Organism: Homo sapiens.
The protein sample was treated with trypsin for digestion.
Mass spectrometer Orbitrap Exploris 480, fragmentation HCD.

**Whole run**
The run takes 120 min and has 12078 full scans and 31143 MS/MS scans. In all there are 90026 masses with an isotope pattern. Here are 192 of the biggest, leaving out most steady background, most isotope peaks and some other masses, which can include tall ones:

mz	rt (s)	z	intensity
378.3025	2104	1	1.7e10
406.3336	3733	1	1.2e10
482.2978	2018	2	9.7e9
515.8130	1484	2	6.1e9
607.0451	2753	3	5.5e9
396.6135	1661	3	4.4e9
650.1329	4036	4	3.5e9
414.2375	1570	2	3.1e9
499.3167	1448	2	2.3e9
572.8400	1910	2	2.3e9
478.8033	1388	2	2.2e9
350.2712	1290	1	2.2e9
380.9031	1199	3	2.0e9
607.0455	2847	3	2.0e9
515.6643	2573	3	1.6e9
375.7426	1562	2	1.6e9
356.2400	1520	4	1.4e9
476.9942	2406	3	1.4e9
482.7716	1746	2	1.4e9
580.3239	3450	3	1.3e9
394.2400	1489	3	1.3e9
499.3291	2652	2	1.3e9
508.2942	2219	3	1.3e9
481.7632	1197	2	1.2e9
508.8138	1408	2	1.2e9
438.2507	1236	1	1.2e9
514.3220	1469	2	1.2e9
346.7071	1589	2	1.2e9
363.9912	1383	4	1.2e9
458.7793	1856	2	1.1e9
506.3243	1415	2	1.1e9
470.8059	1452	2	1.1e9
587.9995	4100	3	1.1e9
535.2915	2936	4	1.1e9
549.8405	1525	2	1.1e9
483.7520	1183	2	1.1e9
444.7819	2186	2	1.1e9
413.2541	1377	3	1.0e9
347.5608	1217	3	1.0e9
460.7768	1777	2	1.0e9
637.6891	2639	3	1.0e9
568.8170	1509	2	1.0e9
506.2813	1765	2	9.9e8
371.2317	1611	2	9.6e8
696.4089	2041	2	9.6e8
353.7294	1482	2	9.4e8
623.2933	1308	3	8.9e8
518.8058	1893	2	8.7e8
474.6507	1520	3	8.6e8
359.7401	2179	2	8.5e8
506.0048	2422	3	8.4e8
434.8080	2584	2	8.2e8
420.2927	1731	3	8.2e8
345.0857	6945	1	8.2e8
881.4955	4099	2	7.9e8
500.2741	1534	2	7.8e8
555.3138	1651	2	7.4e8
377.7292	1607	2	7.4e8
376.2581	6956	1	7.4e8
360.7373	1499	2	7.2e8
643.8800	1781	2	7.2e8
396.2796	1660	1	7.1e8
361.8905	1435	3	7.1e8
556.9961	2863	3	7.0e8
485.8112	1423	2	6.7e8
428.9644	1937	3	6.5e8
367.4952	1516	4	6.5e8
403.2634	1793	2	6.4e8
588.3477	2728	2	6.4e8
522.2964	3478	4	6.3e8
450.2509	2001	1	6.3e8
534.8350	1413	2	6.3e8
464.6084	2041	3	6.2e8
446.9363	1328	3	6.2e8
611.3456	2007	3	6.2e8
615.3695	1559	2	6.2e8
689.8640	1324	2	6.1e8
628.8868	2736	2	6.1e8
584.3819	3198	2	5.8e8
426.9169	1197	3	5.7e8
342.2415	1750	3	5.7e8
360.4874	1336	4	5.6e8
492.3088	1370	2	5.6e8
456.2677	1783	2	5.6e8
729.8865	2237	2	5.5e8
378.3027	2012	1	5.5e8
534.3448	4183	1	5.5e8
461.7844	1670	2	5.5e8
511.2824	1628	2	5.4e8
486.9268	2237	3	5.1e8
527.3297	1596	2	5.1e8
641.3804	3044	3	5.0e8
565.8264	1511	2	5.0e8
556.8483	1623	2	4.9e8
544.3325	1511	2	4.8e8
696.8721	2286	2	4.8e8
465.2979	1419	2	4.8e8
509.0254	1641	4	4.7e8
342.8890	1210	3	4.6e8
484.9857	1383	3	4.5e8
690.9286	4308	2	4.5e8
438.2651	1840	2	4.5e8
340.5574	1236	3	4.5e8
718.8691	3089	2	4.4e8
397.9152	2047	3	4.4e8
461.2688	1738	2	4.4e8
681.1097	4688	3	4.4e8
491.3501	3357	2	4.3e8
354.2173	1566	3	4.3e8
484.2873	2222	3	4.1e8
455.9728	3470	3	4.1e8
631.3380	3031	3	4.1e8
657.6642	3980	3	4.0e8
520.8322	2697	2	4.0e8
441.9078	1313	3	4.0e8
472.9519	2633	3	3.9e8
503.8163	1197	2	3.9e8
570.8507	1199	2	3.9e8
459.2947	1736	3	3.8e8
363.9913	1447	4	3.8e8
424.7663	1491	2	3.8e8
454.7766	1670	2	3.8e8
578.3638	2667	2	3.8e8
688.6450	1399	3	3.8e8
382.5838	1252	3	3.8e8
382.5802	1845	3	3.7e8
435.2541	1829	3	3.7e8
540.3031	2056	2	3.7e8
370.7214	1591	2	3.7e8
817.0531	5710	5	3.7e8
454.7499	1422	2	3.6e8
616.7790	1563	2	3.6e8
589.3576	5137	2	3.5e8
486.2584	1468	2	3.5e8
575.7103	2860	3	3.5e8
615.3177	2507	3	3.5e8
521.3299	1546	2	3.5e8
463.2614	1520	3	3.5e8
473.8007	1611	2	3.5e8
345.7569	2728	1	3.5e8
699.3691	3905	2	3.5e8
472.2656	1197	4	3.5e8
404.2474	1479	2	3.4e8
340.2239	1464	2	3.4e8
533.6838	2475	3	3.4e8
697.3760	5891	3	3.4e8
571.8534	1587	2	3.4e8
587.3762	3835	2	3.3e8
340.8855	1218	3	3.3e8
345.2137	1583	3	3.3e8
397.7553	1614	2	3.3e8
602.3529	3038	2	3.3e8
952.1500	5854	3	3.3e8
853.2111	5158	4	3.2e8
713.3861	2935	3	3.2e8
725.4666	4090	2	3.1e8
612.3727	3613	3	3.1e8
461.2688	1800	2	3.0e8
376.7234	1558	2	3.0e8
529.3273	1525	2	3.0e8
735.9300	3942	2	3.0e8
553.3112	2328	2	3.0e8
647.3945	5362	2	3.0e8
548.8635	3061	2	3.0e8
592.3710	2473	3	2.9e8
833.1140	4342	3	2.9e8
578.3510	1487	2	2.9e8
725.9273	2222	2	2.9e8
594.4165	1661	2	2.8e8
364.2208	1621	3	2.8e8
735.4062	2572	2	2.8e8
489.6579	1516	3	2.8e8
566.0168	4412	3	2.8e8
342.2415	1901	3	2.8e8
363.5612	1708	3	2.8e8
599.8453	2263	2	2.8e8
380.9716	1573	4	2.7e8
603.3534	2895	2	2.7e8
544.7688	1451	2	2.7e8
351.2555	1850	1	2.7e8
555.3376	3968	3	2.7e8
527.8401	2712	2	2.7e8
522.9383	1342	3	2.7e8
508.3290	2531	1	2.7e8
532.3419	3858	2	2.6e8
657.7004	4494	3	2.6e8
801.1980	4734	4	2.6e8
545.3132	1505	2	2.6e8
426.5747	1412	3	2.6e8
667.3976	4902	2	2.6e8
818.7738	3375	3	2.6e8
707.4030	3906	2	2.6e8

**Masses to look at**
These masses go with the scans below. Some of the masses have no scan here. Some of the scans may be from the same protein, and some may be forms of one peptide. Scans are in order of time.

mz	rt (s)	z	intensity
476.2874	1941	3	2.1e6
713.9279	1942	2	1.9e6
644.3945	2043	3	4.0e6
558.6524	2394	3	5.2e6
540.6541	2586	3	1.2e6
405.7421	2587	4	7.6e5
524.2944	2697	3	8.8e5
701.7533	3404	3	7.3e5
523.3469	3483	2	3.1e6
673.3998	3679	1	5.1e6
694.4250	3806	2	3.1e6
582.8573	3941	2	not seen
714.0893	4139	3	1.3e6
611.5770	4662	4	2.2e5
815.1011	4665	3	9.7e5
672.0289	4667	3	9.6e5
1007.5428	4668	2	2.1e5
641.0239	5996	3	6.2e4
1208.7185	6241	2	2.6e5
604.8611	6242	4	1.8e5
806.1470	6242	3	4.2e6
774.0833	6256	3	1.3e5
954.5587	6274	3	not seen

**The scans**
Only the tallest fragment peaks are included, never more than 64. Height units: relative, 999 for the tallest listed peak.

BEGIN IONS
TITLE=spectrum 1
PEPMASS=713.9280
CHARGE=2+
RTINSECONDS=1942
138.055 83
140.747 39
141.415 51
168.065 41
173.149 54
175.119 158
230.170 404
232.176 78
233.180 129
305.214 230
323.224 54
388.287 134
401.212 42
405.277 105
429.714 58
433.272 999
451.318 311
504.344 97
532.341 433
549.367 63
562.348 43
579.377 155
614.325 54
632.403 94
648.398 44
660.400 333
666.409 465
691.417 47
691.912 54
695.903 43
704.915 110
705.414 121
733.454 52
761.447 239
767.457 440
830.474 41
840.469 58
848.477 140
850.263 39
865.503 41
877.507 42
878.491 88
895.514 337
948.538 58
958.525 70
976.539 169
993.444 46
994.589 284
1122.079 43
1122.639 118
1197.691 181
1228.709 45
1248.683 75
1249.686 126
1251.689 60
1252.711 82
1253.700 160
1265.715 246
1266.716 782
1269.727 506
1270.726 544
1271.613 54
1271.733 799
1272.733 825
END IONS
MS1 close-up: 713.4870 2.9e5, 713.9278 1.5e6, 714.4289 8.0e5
Top candidate: (tmtpro)-QVQTSQK(tmtpro) (prob. 0.99)
From: Desmoplakin (DSP, P15924)
Explained peaks: b1+ 433.272; y3+ 666.409; y4+ 767.457; b2+ 532.341; y5+ 895.514; b3+ 660.400; y1+ 451.318; y6+ 994.589; b4+ 761.447; cleaved tag 305.214; b6+ 976.539; y2+ 579.377; b5+ 848.477; prec-NH3++ 705.414; prec-H2O++ 704.915; a1+ 405.277; a2+ 504.344; a3+ 632.403; y5-NH3+ 878.491; b6-H2O+ 958.525; a6+ 948.538; a4+ 733.454; y3-H2O+ 648.398; y2-NH3+ 562.348; y5-H2O+ 877.507; b5-H2O+ 830.474

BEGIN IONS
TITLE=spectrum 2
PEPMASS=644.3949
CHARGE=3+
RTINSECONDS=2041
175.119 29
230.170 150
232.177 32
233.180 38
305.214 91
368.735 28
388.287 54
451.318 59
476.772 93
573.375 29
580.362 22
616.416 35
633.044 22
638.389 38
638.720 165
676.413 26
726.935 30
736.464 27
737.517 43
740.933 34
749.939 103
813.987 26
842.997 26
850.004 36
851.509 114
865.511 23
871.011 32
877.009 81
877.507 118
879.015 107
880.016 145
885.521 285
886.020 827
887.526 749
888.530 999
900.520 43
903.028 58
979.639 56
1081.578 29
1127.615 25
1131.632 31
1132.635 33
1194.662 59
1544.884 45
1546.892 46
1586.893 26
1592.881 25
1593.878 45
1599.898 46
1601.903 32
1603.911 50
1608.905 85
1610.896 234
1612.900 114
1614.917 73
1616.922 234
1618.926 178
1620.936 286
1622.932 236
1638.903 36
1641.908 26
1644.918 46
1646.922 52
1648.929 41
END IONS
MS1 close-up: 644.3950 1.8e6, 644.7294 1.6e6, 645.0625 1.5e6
Top candidate: (tmtpro)-K(tmtpro)IESEREK(tmtpro) (prob. 0.90)
From: Desmoplakin (DSP, P15924)
Explained peaks: prec-NH3+++ 638.720; y5++ 476.772; cleaved tag 305.214; y1+ 451.318; y7+ 1194.662; b3+ 979.639; b1+ 737.517; prec-H2O+++ 638.389; b7++ 740.933; y6+ 1081.578; y3++ 368.735; y3+ 736.464; b6++ 676.413; y4+ 865.511; y2+ 580.362

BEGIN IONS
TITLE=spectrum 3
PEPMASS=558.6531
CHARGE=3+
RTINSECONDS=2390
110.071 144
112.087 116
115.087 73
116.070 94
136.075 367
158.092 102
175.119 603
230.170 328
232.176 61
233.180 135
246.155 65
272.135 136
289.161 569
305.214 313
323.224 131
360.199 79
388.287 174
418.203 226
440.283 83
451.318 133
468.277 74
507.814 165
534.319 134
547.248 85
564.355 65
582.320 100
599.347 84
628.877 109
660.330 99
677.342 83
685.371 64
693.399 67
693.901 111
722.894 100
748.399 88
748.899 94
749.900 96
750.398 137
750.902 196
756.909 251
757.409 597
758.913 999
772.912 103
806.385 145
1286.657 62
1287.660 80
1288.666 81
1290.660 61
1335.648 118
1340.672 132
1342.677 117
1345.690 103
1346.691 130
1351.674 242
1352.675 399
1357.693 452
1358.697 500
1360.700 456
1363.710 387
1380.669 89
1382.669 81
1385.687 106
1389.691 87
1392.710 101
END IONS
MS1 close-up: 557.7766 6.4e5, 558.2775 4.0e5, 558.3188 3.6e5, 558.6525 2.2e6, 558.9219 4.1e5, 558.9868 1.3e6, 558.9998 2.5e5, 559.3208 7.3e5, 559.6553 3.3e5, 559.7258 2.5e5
Top candidate: (tmtpro)-YNK(tmtpro)IEENR (prob. 0.99)
From: Extracellular matrix protein 2 (ECM2, O94769)
Explained peaks: y1+ 175.119; y2+ 289.161; immonium Y 136.075; cleaved tag 305.214; y3+ 418.203; b3++ 507.814; y2-NH3+ 272.135; immonium R-NH3 112.087; b6++ isotope 693.901; b5++ 628.877; y1-NH3+ 158.092; b2+ 582.320; y5+ 660.330; y4+ 547.248; a1+ 440.283; b1+ 468.277; b6++ 693.399; b4++ 564.355

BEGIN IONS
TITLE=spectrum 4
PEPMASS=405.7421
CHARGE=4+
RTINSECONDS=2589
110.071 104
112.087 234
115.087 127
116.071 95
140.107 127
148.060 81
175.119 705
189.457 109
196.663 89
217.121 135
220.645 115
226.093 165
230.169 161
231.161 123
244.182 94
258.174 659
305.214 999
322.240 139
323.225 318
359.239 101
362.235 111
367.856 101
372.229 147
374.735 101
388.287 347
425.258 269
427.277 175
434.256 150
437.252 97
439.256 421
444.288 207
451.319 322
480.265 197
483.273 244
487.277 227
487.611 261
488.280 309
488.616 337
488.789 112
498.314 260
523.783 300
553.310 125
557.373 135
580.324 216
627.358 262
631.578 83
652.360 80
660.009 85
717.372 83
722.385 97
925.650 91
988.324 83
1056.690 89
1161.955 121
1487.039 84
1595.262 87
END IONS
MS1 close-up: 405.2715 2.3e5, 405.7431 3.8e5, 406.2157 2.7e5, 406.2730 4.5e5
Top candidate: (tmtpro)-RLSSEVEALRR (prob. 0.99)
From: Desmoplakin (DSP, P15924)
Explained peaks: cleaved tag 305.214; y1+ 175.119; y4++ 258.174; b5++ 439.256; y9++ 523.783; y5-NH3+ 627.358; y4-NH3+ 498.314; immonium R-NH3 112.087; y10++ 580.324; y8++ 480.265; y3-NH3+ 427.277; y6++ 372.229; b2-NH3+ 557.373; b7++ 553.310; b1++ 231.161; b6++ 488.789; b4++ 374.735

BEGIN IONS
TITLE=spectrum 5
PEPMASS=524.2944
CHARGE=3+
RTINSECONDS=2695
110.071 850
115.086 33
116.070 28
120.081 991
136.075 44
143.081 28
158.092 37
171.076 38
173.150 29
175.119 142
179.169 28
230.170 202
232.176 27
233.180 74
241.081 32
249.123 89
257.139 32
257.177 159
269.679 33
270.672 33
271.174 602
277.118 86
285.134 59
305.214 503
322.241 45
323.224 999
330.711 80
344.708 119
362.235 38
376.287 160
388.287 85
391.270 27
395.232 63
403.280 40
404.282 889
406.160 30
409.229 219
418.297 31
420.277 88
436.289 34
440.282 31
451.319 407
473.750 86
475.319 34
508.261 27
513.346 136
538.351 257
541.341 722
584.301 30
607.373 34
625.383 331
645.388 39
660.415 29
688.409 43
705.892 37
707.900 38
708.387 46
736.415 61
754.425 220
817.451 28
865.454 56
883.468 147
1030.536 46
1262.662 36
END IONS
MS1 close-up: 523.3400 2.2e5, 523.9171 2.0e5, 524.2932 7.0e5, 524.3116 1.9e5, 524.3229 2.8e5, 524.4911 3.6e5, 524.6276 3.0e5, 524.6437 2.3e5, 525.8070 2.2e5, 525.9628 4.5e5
Top candidate: (tmtpro)-VHFEESSK(tmtpro) (prob. 0.99)
From: X-ray repair cross-complementing protein 6 (XRCC6, P12956)
Explained peaks: immonium F 120.081; b1+ 404.282; immonium H 110.071; b2+ 541.341; b2++ 271.174; cleaved tag 305.214; y1+ 451.319; y3+ 625.383; y2+ 538.351; y4+ 754.425; b4++ 409.229; a1+ 376.287; y5+ 883.468; a2+ 513.346; b3++ 344.708; int FE-CO 249.123; b5++ 473.750; int FE 277.118; y4-H2O+ 736.415; int HF 285.134; y5-H2O+ 865.454; y6+ 1030.536; b3+ 688.409; y3-H2O+ 607.373; y2++ 269.679; int HF-CO 257.139; y7++ 584.301; int FEE 406.160; a3+ 660.415; b4+ 817.451; b6-H2O++ 508.261

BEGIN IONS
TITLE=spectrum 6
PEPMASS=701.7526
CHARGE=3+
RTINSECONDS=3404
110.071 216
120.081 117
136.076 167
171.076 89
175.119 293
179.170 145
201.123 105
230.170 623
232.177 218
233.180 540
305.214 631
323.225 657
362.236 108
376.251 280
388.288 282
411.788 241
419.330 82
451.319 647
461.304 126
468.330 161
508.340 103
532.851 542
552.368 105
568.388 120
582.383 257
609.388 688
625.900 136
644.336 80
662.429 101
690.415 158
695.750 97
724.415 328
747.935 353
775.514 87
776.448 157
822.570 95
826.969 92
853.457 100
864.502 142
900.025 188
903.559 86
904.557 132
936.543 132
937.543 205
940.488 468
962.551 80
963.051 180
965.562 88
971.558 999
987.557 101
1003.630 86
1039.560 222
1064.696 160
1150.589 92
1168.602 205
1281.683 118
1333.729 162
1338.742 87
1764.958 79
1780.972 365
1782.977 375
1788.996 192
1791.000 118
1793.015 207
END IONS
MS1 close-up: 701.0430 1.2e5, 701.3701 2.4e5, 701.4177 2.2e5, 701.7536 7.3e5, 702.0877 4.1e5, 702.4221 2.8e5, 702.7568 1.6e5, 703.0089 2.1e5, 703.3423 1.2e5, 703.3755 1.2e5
Top candidate: unidentified

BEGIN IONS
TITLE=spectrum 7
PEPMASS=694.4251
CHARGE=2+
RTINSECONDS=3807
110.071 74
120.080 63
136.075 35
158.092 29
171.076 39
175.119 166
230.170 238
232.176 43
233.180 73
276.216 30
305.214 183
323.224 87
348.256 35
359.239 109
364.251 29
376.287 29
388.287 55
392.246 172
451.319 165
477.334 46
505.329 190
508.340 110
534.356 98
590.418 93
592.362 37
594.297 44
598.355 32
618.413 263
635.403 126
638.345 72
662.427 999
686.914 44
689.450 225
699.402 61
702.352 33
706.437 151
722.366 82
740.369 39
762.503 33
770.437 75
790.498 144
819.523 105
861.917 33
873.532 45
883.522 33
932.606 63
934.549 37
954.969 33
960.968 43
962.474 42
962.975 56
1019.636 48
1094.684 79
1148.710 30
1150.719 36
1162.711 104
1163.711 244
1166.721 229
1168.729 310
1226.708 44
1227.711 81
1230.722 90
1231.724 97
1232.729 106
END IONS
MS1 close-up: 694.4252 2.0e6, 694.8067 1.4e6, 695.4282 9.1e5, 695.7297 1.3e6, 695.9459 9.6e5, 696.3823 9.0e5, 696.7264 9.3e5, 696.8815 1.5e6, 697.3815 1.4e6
Top candidate: (tmtpro)-SLLATM(ox)K(tmtpro) (prob. 0.99)
From: Desmoplakin (DSP, P15924)
Explained peaks: prec-CH4SO++ 662.427; b3+ 618.413; b4+ 689.450; b2+ 505.329; cleaved tag 305.214; b1+ 392.246; y1+ 451.319; y4-CH4SO+ 706.437; b5+ 790.498; y3-CH4SO+ 635.403; y5-CH4SO+ 819.523; y2-CH4SO+ 534.356; a3+ 590.418; y4+ 770.437; y6-CH4SO+ 932.606; y3+ 699.402; a2+ 477.334; b6-CH4SO+ 873.532; a5+ 762.503; y5+ 883.522; y2+ 598.355; a1+ 364.251

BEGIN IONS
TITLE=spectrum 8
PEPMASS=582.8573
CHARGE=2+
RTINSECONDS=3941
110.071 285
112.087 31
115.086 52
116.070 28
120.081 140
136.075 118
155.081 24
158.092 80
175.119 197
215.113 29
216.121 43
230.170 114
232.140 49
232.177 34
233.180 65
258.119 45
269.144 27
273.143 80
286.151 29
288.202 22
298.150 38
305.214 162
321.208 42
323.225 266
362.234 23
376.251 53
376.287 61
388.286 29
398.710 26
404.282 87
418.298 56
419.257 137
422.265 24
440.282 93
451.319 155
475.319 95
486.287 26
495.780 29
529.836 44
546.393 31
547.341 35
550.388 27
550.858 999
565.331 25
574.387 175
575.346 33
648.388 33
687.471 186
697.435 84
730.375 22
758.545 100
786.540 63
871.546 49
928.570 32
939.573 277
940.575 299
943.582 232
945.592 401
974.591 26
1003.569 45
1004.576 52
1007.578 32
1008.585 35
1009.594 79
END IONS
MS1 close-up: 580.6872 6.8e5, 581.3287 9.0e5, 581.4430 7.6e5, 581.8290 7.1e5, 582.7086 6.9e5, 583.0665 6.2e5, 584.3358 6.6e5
Top candidate: (tmtpro)-VAVLVM(ox)GR (prob. 0.99)
From: GDH/6PGL endoplasmic bifunctional protein (H6PD, O95479)
Explained peaks: prec-CH4SO++ 550.858; y1+ 175.119; b4+ 687.471; b3+ 574.387; cleaved tag 305.214; a5+ 758.545; b2+ 475.319; b1+ 404.282; y7-CH4SO+ 697.435; y1-NH3+ 158.092; b5+ 786.540; a1+ 376.287; y2+ 232.140; immonium R-NH3 112.087; a3+ 546.393; y2-NH3+ 215.113

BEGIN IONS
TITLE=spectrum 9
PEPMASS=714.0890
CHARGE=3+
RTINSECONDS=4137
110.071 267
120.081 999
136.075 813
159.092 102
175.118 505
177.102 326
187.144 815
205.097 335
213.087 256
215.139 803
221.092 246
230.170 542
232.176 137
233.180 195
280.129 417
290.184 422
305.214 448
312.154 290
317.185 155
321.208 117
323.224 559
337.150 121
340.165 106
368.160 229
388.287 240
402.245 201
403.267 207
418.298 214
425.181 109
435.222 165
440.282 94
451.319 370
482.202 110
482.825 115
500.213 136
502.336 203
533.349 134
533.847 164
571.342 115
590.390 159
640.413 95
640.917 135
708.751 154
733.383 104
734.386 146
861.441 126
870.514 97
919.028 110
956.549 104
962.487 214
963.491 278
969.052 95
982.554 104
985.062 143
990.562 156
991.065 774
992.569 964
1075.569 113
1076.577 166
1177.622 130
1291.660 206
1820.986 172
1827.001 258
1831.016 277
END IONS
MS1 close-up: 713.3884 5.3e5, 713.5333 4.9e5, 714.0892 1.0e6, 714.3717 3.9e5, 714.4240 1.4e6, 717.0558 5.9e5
Top candidate: (tmtpro)-LK(tmtpro)NTLTQTTENLR (prob. 0.90)
From: Desmoplakin (DSP, P15924)
Explained peaks: y1+ 175.118; cleaved tag 305.214; y8+ 962.487; b1+ 418.298; y3+ 402.245; b4++ isotope 533.847; b6++ isotope 640.917; b4++ 533.349; y7+ 861.441; b3++ 482.825; y9+ 1075.569; y6+ 733.383; b6++ 640.413

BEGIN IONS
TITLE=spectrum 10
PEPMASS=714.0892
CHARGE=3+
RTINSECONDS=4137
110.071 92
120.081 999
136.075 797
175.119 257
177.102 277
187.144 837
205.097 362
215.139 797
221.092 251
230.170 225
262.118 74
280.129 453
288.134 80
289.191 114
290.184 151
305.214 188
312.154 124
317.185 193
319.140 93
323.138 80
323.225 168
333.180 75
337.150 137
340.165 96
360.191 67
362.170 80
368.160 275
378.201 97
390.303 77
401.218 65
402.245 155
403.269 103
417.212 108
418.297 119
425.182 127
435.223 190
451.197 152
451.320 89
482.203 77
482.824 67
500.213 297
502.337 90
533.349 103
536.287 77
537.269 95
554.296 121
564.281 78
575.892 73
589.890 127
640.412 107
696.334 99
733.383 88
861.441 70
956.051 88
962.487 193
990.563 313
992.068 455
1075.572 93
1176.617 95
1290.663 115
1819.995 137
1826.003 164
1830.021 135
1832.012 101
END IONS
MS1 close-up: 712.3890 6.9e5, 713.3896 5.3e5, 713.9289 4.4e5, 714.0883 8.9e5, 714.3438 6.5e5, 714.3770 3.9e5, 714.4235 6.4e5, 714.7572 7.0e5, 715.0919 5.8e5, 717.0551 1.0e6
The same precursor as scan 9 and at about the same time. The peaks in common include scan 9's b4++, b6++, y1+, y3+, y6+, y7+, y8+ and y9+.
Top candidate: (tmtpro)-LK(tmtpro)NTLTQTTENLR (prob. 0.90)
From: Desmoplakin (DSP, P15924)
Explained peaks: y1+ 175.119; y8+ 962.487; cleaved tag 305.214; y3+ 402.245; b5++ 589.890; b1+ 418.297; y11+ 1290.663; b6++ 640.412; b4++ 533.349; y10+ 1176.617; y9+ 1075.572; y6+ 733.383; a1+ 390.303; y7+ 861.441; b3++ 482.824

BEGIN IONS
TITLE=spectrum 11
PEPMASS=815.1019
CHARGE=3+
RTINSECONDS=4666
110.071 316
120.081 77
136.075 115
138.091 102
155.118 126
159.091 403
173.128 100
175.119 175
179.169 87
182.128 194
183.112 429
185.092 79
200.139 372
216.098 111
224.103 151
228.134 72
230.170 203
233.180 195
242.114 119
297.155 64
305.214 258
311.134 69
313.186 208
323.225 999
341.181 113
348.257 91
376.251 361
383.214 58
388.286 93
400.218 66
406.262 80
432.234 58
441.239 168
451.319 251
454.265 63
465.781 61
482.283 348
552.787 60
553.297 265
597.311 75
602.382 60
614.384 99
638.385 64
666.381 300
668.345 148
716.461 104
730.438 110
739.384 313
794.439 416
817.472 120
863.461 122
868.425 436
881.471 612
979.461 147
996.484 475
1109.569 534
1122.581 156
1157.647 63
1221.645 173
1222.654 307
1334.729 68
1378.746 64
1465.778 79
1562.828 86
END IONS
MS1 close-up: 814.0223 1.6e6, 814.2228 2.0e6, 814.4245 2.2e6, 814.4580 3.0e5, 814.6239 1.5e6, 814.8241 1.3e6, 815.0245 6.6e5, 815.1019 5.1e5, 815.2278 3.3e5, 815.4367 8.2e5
Top candidate: (tmtpro)-TM(ox)IQSPSGVILQEAADVHAR (prob. 0.99)
From: Desmoplakin (DSP, P15924)
Explained peaks: b5+ 881.471; y10+ 1109.569; y9+ 996.484; y8+ 868.425; b4+ 794.439; y4+ 482.283; immonium H 110.071; y7+ 739.384; y11+ 1222.654; b3+ 666.381; b2+ 553.297; cleaved tag 305.214; y1+ 175.119; b9+ 1221.645; b8+ 1122.581; int PSG-H2O 224.103; y6+ 668.345; y9-NH3+ 979.461; b5-H2O+ 863.461; b5-CH4SO+ 817.472; int PSG 242.114; int PSGV 341.181; int QS 216.098; b4-CH4SO+ 730.438; y15+ 1562.828; b1+ 406.262; y14+ 1465.778; int SP 185.092; y5+ 597.311; b10+ 1334.729; y13+ 1378.746; a3+ 638.385; b9-CH4SO+ 1157.647; int PSGVI 454.265; b3-CH4SO+ 602.382; y3+ 383.214

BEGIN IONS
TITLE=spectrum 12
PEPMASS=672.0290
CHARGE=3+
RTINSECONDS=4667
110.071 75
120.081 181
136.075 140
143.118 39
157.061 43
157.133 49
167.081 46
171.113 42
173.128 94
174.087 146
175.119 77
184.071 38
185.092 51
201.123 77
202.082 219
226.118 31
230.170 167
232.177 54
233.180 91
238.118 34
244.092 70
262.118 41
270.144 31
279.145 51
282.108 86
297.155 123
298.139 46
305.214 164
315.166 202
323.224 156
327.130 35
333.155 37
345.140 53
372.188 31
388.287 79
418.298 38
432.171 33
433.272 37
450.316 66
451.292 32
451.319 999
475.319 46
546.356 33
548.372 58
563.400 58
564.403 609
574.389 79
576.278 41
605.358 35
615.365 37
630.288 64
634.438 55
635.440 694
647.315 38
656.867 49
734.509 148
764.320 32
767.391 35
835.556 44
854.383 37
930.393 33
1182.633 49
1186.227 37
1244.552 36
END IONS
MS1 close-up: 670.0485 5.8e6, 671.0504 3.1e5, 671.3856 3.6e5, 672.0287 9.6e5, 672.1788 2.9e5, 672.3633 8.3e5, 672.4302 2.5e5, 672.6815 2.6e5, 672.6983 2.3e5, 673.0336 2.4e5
Top candidate: NSLGGFASTQDTTVALK(tmtpro) (prob. 0.99)
From: CD109 antigen (CD109, Q6YHK3)
Explained peaks: y1+ 451.319; y3+ 635.440; y2+ 564.403; b2+ 202.082; b3+ 315.166; immonium F 120.081; cleaved tag 305.214; y4+ 734.509; a2+ 174.087; b3-H2O+ 297.155; int SL-CO 173.128; int SL 201.123; int QD 244.092; b7-NH3+ 630.288; int TQD 345.140; b3-NH3+ 298.139; y5+ 835.556; int LG 171.113; b6+ 576.278; int GGF 262.118; int LG-CO 143.118; b2-H2O+ 184.071; b7+ 647.315; int GGFA 333.155; int TQD-H2O 327.130; int STQD 432.171; b4+ 372.188

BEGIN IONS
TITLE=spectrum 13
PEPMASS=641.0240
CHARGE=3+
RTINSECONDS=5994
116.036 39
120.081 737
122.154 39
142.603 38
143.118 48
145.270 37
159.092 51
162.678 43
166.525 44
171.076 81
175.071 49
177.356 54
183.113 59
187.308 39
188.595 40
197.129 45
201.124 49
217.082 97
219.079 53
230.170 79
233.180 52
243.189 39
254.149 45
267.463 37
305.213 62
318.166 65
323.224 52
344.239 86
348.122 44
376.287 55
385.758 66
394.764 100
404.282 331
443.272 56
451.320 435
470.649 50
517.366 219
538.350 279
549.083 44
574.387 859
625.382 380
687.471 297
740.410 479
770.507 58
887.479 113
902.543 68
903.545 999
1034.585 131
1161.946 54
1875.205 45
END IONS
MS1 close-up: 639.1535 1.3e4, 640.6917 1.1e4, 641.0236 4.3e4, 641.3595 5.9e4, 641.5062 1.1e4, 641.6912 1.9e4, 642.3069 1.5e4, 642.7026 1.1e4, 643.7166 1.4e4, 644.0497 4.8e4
Top candidate: (tmtpro)-VLGITDMFDSSK(tmtpro) (prob. 0.99)
From: Glia-derived nexin (SERPINE2, P07093)
Explained peaks: b6+ 903.545; b3+ 574.387; immonium F 120.081; y4+ 740.410; y1+ 451.320; y3+ 625.382; b1+ 404.282; b4+ 687.471; y2+ 538.350; b2+ 517.366; b7+ 1034.585; y5+ 887.479; int TD 217.082; cleaved tag 305.213; b5-H2O+ 770.507; a1+ 376.287; int SS 175.071; int TDM 348.122

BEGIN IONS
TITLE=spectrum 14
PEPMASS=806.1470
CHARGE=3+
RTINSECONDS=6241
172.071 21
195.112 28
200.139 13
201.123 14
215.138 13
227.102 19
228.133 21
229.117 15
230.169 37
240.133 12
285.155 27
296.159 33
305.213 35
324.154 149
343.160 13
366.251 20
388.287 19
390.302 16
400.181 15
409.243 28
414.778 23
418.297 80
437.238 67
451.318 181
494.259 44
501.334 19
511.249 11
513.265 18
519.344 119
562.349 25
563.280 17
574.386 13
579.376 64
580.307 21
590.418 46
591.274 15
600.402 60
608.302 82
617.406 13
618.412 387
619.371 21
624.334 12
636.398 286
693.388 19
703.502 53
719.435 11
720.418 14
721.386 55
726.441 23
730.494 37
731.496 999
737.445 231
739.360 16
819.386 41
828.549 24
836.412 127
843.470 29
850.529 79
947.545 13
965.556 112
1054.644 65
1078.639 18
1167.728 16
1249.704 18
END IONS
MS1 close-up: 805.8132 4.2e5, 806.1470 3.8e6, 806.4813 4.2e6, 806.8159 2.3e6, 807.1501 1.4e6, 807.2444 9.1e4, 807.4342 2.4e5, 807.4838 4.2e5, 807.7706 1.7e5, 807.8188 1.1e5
Top candidate: (tmtpro)-LTVLPPELGNLDLTGQK(tmtpro) (prob. 0.99)
From: Ras suppressor protein 1 (RSU1, Q15404)
Explained peaks: b4+ 731.496; b3+ 618.412; y3+ 636.398; y4+ 737.445; y1+ 451.318; int PPE 324.154; b2+ 519.344; y6+ 965.556; int PPELGN 608.302; b1+ 418.297; y5+ 850.529; int LPPE 437.238; b7+ 1054.644; y2+ 579.376; b3-H2O+ 600.402; a4+ 703.502; a3+ 590.418; int PPELG 494.259; cleaved tag 305.213; y13++ 843.470; int PP 195.112; int LGN 285.155; y2-NH3+ 562.349; b5+ 828.549; int NL 228.133; int GN 172.071; y3-NH3+ 619.371; int PE 227.102; b2-H2O+ 501.334; y7+ 1078.639; y9+ 1249.704; a1+ 390.302; b8+ 1167.728; int GNLD 400.181; int LD 229.117; y4-NH3+ 720.418; int TV 201.123; int LT 215.138; int NL-CO 200.139; y6-H2O+ 947.545; int NLD 343.160; int PELGNL 624.334; int PELGN 511.249; y4-H2O+ 719.435

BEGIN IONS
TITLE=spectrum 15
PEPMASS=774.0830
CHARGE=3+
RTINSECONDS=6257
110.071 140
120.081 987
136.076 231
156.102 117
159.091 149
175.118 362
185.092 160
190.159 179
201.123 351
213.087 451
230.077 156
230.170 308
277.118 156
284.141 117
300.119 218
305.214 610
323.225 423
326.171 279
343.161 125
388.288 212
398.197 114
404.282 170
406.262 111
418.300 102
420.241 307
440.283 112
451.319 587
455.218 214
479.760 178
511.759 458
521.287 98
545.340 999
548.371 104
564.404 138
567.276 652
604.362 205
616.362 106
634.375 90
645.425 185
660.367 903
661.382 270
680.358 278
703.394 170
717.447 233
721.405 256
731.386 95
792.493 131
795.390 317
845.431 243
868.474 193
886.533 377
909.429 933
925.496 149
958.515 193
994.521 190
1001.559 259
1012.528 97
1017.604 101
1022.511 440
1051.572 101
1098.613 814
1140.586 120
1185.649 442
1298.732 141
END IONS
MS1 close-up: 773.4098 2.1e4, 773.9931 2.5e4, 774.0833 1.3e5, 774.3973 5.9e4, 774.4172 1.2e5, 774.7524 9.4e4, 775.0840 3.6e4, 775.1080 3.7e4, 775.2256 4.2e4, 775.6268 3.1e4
Top candidate: (tmtpro)-DM(ox)IDNLLSPDLIDGVLTR (prob. 0.99)
From: Glia-derived nexin (SERPINE2, P07093)
Explained peaks: y5+ 545.340; b5+ 909.429; y6+ 660.367; y10+ 1098.613; b2+ 567.276; cleaved tag 305.214; int PD 213.087; y11+ 1185.649; b6+ 1022.511; y8+ 886.533; y1+ 175.118; int LS 201.123; b4+ 795.390; b1+ 420.241; int PDL 326.171; b3+ 680.358; y9+ 1001.559; b5-CH4SO+ 845.431; int SPD 300.119; y16-H2O++ 868.474; b6-CH4SO+ 958.515; a6+ 994.521; int SP 185.092; int DN 230.077; y12+ 1298.732; int IDN 343.161; b3-CH4SO+ 616.362; b4-CH4SO+ 731.386

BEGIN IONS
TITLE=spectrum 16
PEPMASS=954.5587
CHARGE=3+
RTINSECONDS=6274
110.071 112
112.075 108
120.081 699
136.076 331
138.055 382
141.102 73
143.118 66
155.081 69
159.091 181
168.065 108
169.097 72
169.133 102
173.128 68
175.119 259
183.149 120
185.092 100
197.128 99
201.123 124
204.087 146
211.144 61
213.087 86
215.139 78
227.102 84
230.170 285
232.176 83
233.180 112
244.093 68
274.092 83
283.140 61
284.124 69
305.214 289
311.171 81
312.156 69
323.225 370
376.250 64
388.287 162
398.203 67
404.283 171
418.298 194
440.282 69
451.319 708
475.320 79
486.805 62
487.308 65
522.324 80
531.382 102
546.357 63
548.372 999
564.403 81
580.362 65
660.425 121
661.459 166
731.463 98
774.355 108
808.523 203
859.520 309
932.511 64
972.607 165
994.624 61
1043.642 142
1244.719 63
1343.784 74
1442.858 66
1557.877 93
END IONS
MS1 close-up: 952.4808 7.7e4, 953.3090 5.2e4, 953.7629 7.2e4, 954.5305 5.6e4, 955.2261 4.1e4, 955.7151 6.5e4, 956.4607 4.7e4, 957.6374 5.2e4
Top candidate: (tmtpro)-LLEAQIASGGVVDPVNSVFLPK(tmtpro) (prob. 0.99)
From: Desmoplakin (DSP, P15924)
Explained peaks: y2+ 548.372; y1+ 451.319; immonium F 120.081; b5+ 859.520; cleaved tag 305.214; y4+ 808.523; b1+ 418.298; y3+ 661.459; b6+ 972.607; b7+ 1043.642; b3+ 660.425; int LP-CO 183.149; b2+ 531.382; int PV-CO 169.133; int DP-CO 185.092; int PV 197.128; b4+ 731.463; b13+ 1557.877; int DP 213.087; int PVN 311.171; b11+ 1343.784; int VDP 312.156; int PVNS 398.203; b12+ 1442.858; b10+ 1244.719; y6+ 994.624; int LP 211.144

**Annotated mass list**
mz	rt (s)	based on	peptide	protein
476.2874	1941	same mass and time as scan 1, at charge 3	(tmtpro)-QVQTSQK(tmtpro)	DSP
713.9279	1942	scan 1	(tmtpro)-QVQTSQK(tmtpro)	DSP
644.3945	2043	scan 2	(tmtpro)-K(tmtpro)IESEREK(tmtpro)	DSP
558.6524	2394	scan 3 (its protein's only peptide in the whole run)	(tmtpro)-YNK(tmtpro)IEENR	ECM2 (rests on one peptide)
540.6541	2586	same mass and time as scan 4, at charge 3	(tmtpro)-RLSSEVEALRR	DSP
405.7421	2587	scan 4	(tmtpro)-RLSSEVEALRR	DSP
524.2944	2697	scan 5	(tmtpro)-VHFEESSK(tmtpro)	XRCC6
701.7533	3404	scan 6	unknown	-
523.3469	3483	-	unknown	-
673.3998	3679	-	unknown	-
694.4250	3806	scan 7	(tmtpro)-SLLATM(ox)K(tmtpro)	DSP
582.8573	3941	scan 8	(tmtpro)-VAVLVM(ox)GR	H6PD
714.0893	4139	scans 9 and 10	(tmtpro)-LK(tmtpro)NTLTQTTENLR	DSP
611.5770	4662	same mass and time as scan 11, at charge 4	(tmtpro)-TM(ox)IQSPSGVILQEAADVHAR	DSP
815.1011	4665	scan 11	(tmtpro)-TM(ox)IQSPSGVILQEAADVHAR	DSP
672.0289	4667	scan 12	NSLGGFASTQDTTVALK(tmtpro)	CD109
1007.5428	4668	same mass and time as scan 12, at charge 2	NSLGGFASTQDTTVALK(tmtpro)	CD109
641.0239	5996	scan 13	(tmtpro)-VLGITDMFDSSK(tmtpro)	SERPINE2
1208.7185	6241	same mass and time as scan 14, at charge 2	(tmtpro)-LTVLPPELGNLDLTGQK(tmtpro)	RSU1
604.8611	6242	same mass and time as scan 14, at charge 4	(tmtpro)-LTVLPPELGNLDLTGQK(tmtpro)	RSU1
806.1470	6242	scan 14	(tmtpro)-LTVLPPELGNLDLTGQK(tmtpro)	RSU1
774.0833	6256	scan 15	(tmtpro)-DM(ox)IDNLLSPDLIDGVLTR	SERPINE2
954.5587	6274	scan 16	(tmtpro)-LLEAQIASGGVVDPVNSVFLPK(tmtpro)	DSP

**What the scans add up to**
- Scans 1, 2, 4, 7, 9, 10, 11 and 16: 7 peptides of Desmoplakin (DSP, P15924). These scans cover residues 823-829, 983-1002, 1412-1424, 1656-1666, 1880-1887, 2124-2145 and 2452-2458 of its 2871 residues.
- Scans 13 and 15: 2 peptides of Glia-derived nexin (SERPINE2, P07093). These scans cover residues 163-180 and 310-321 of its 398 residues.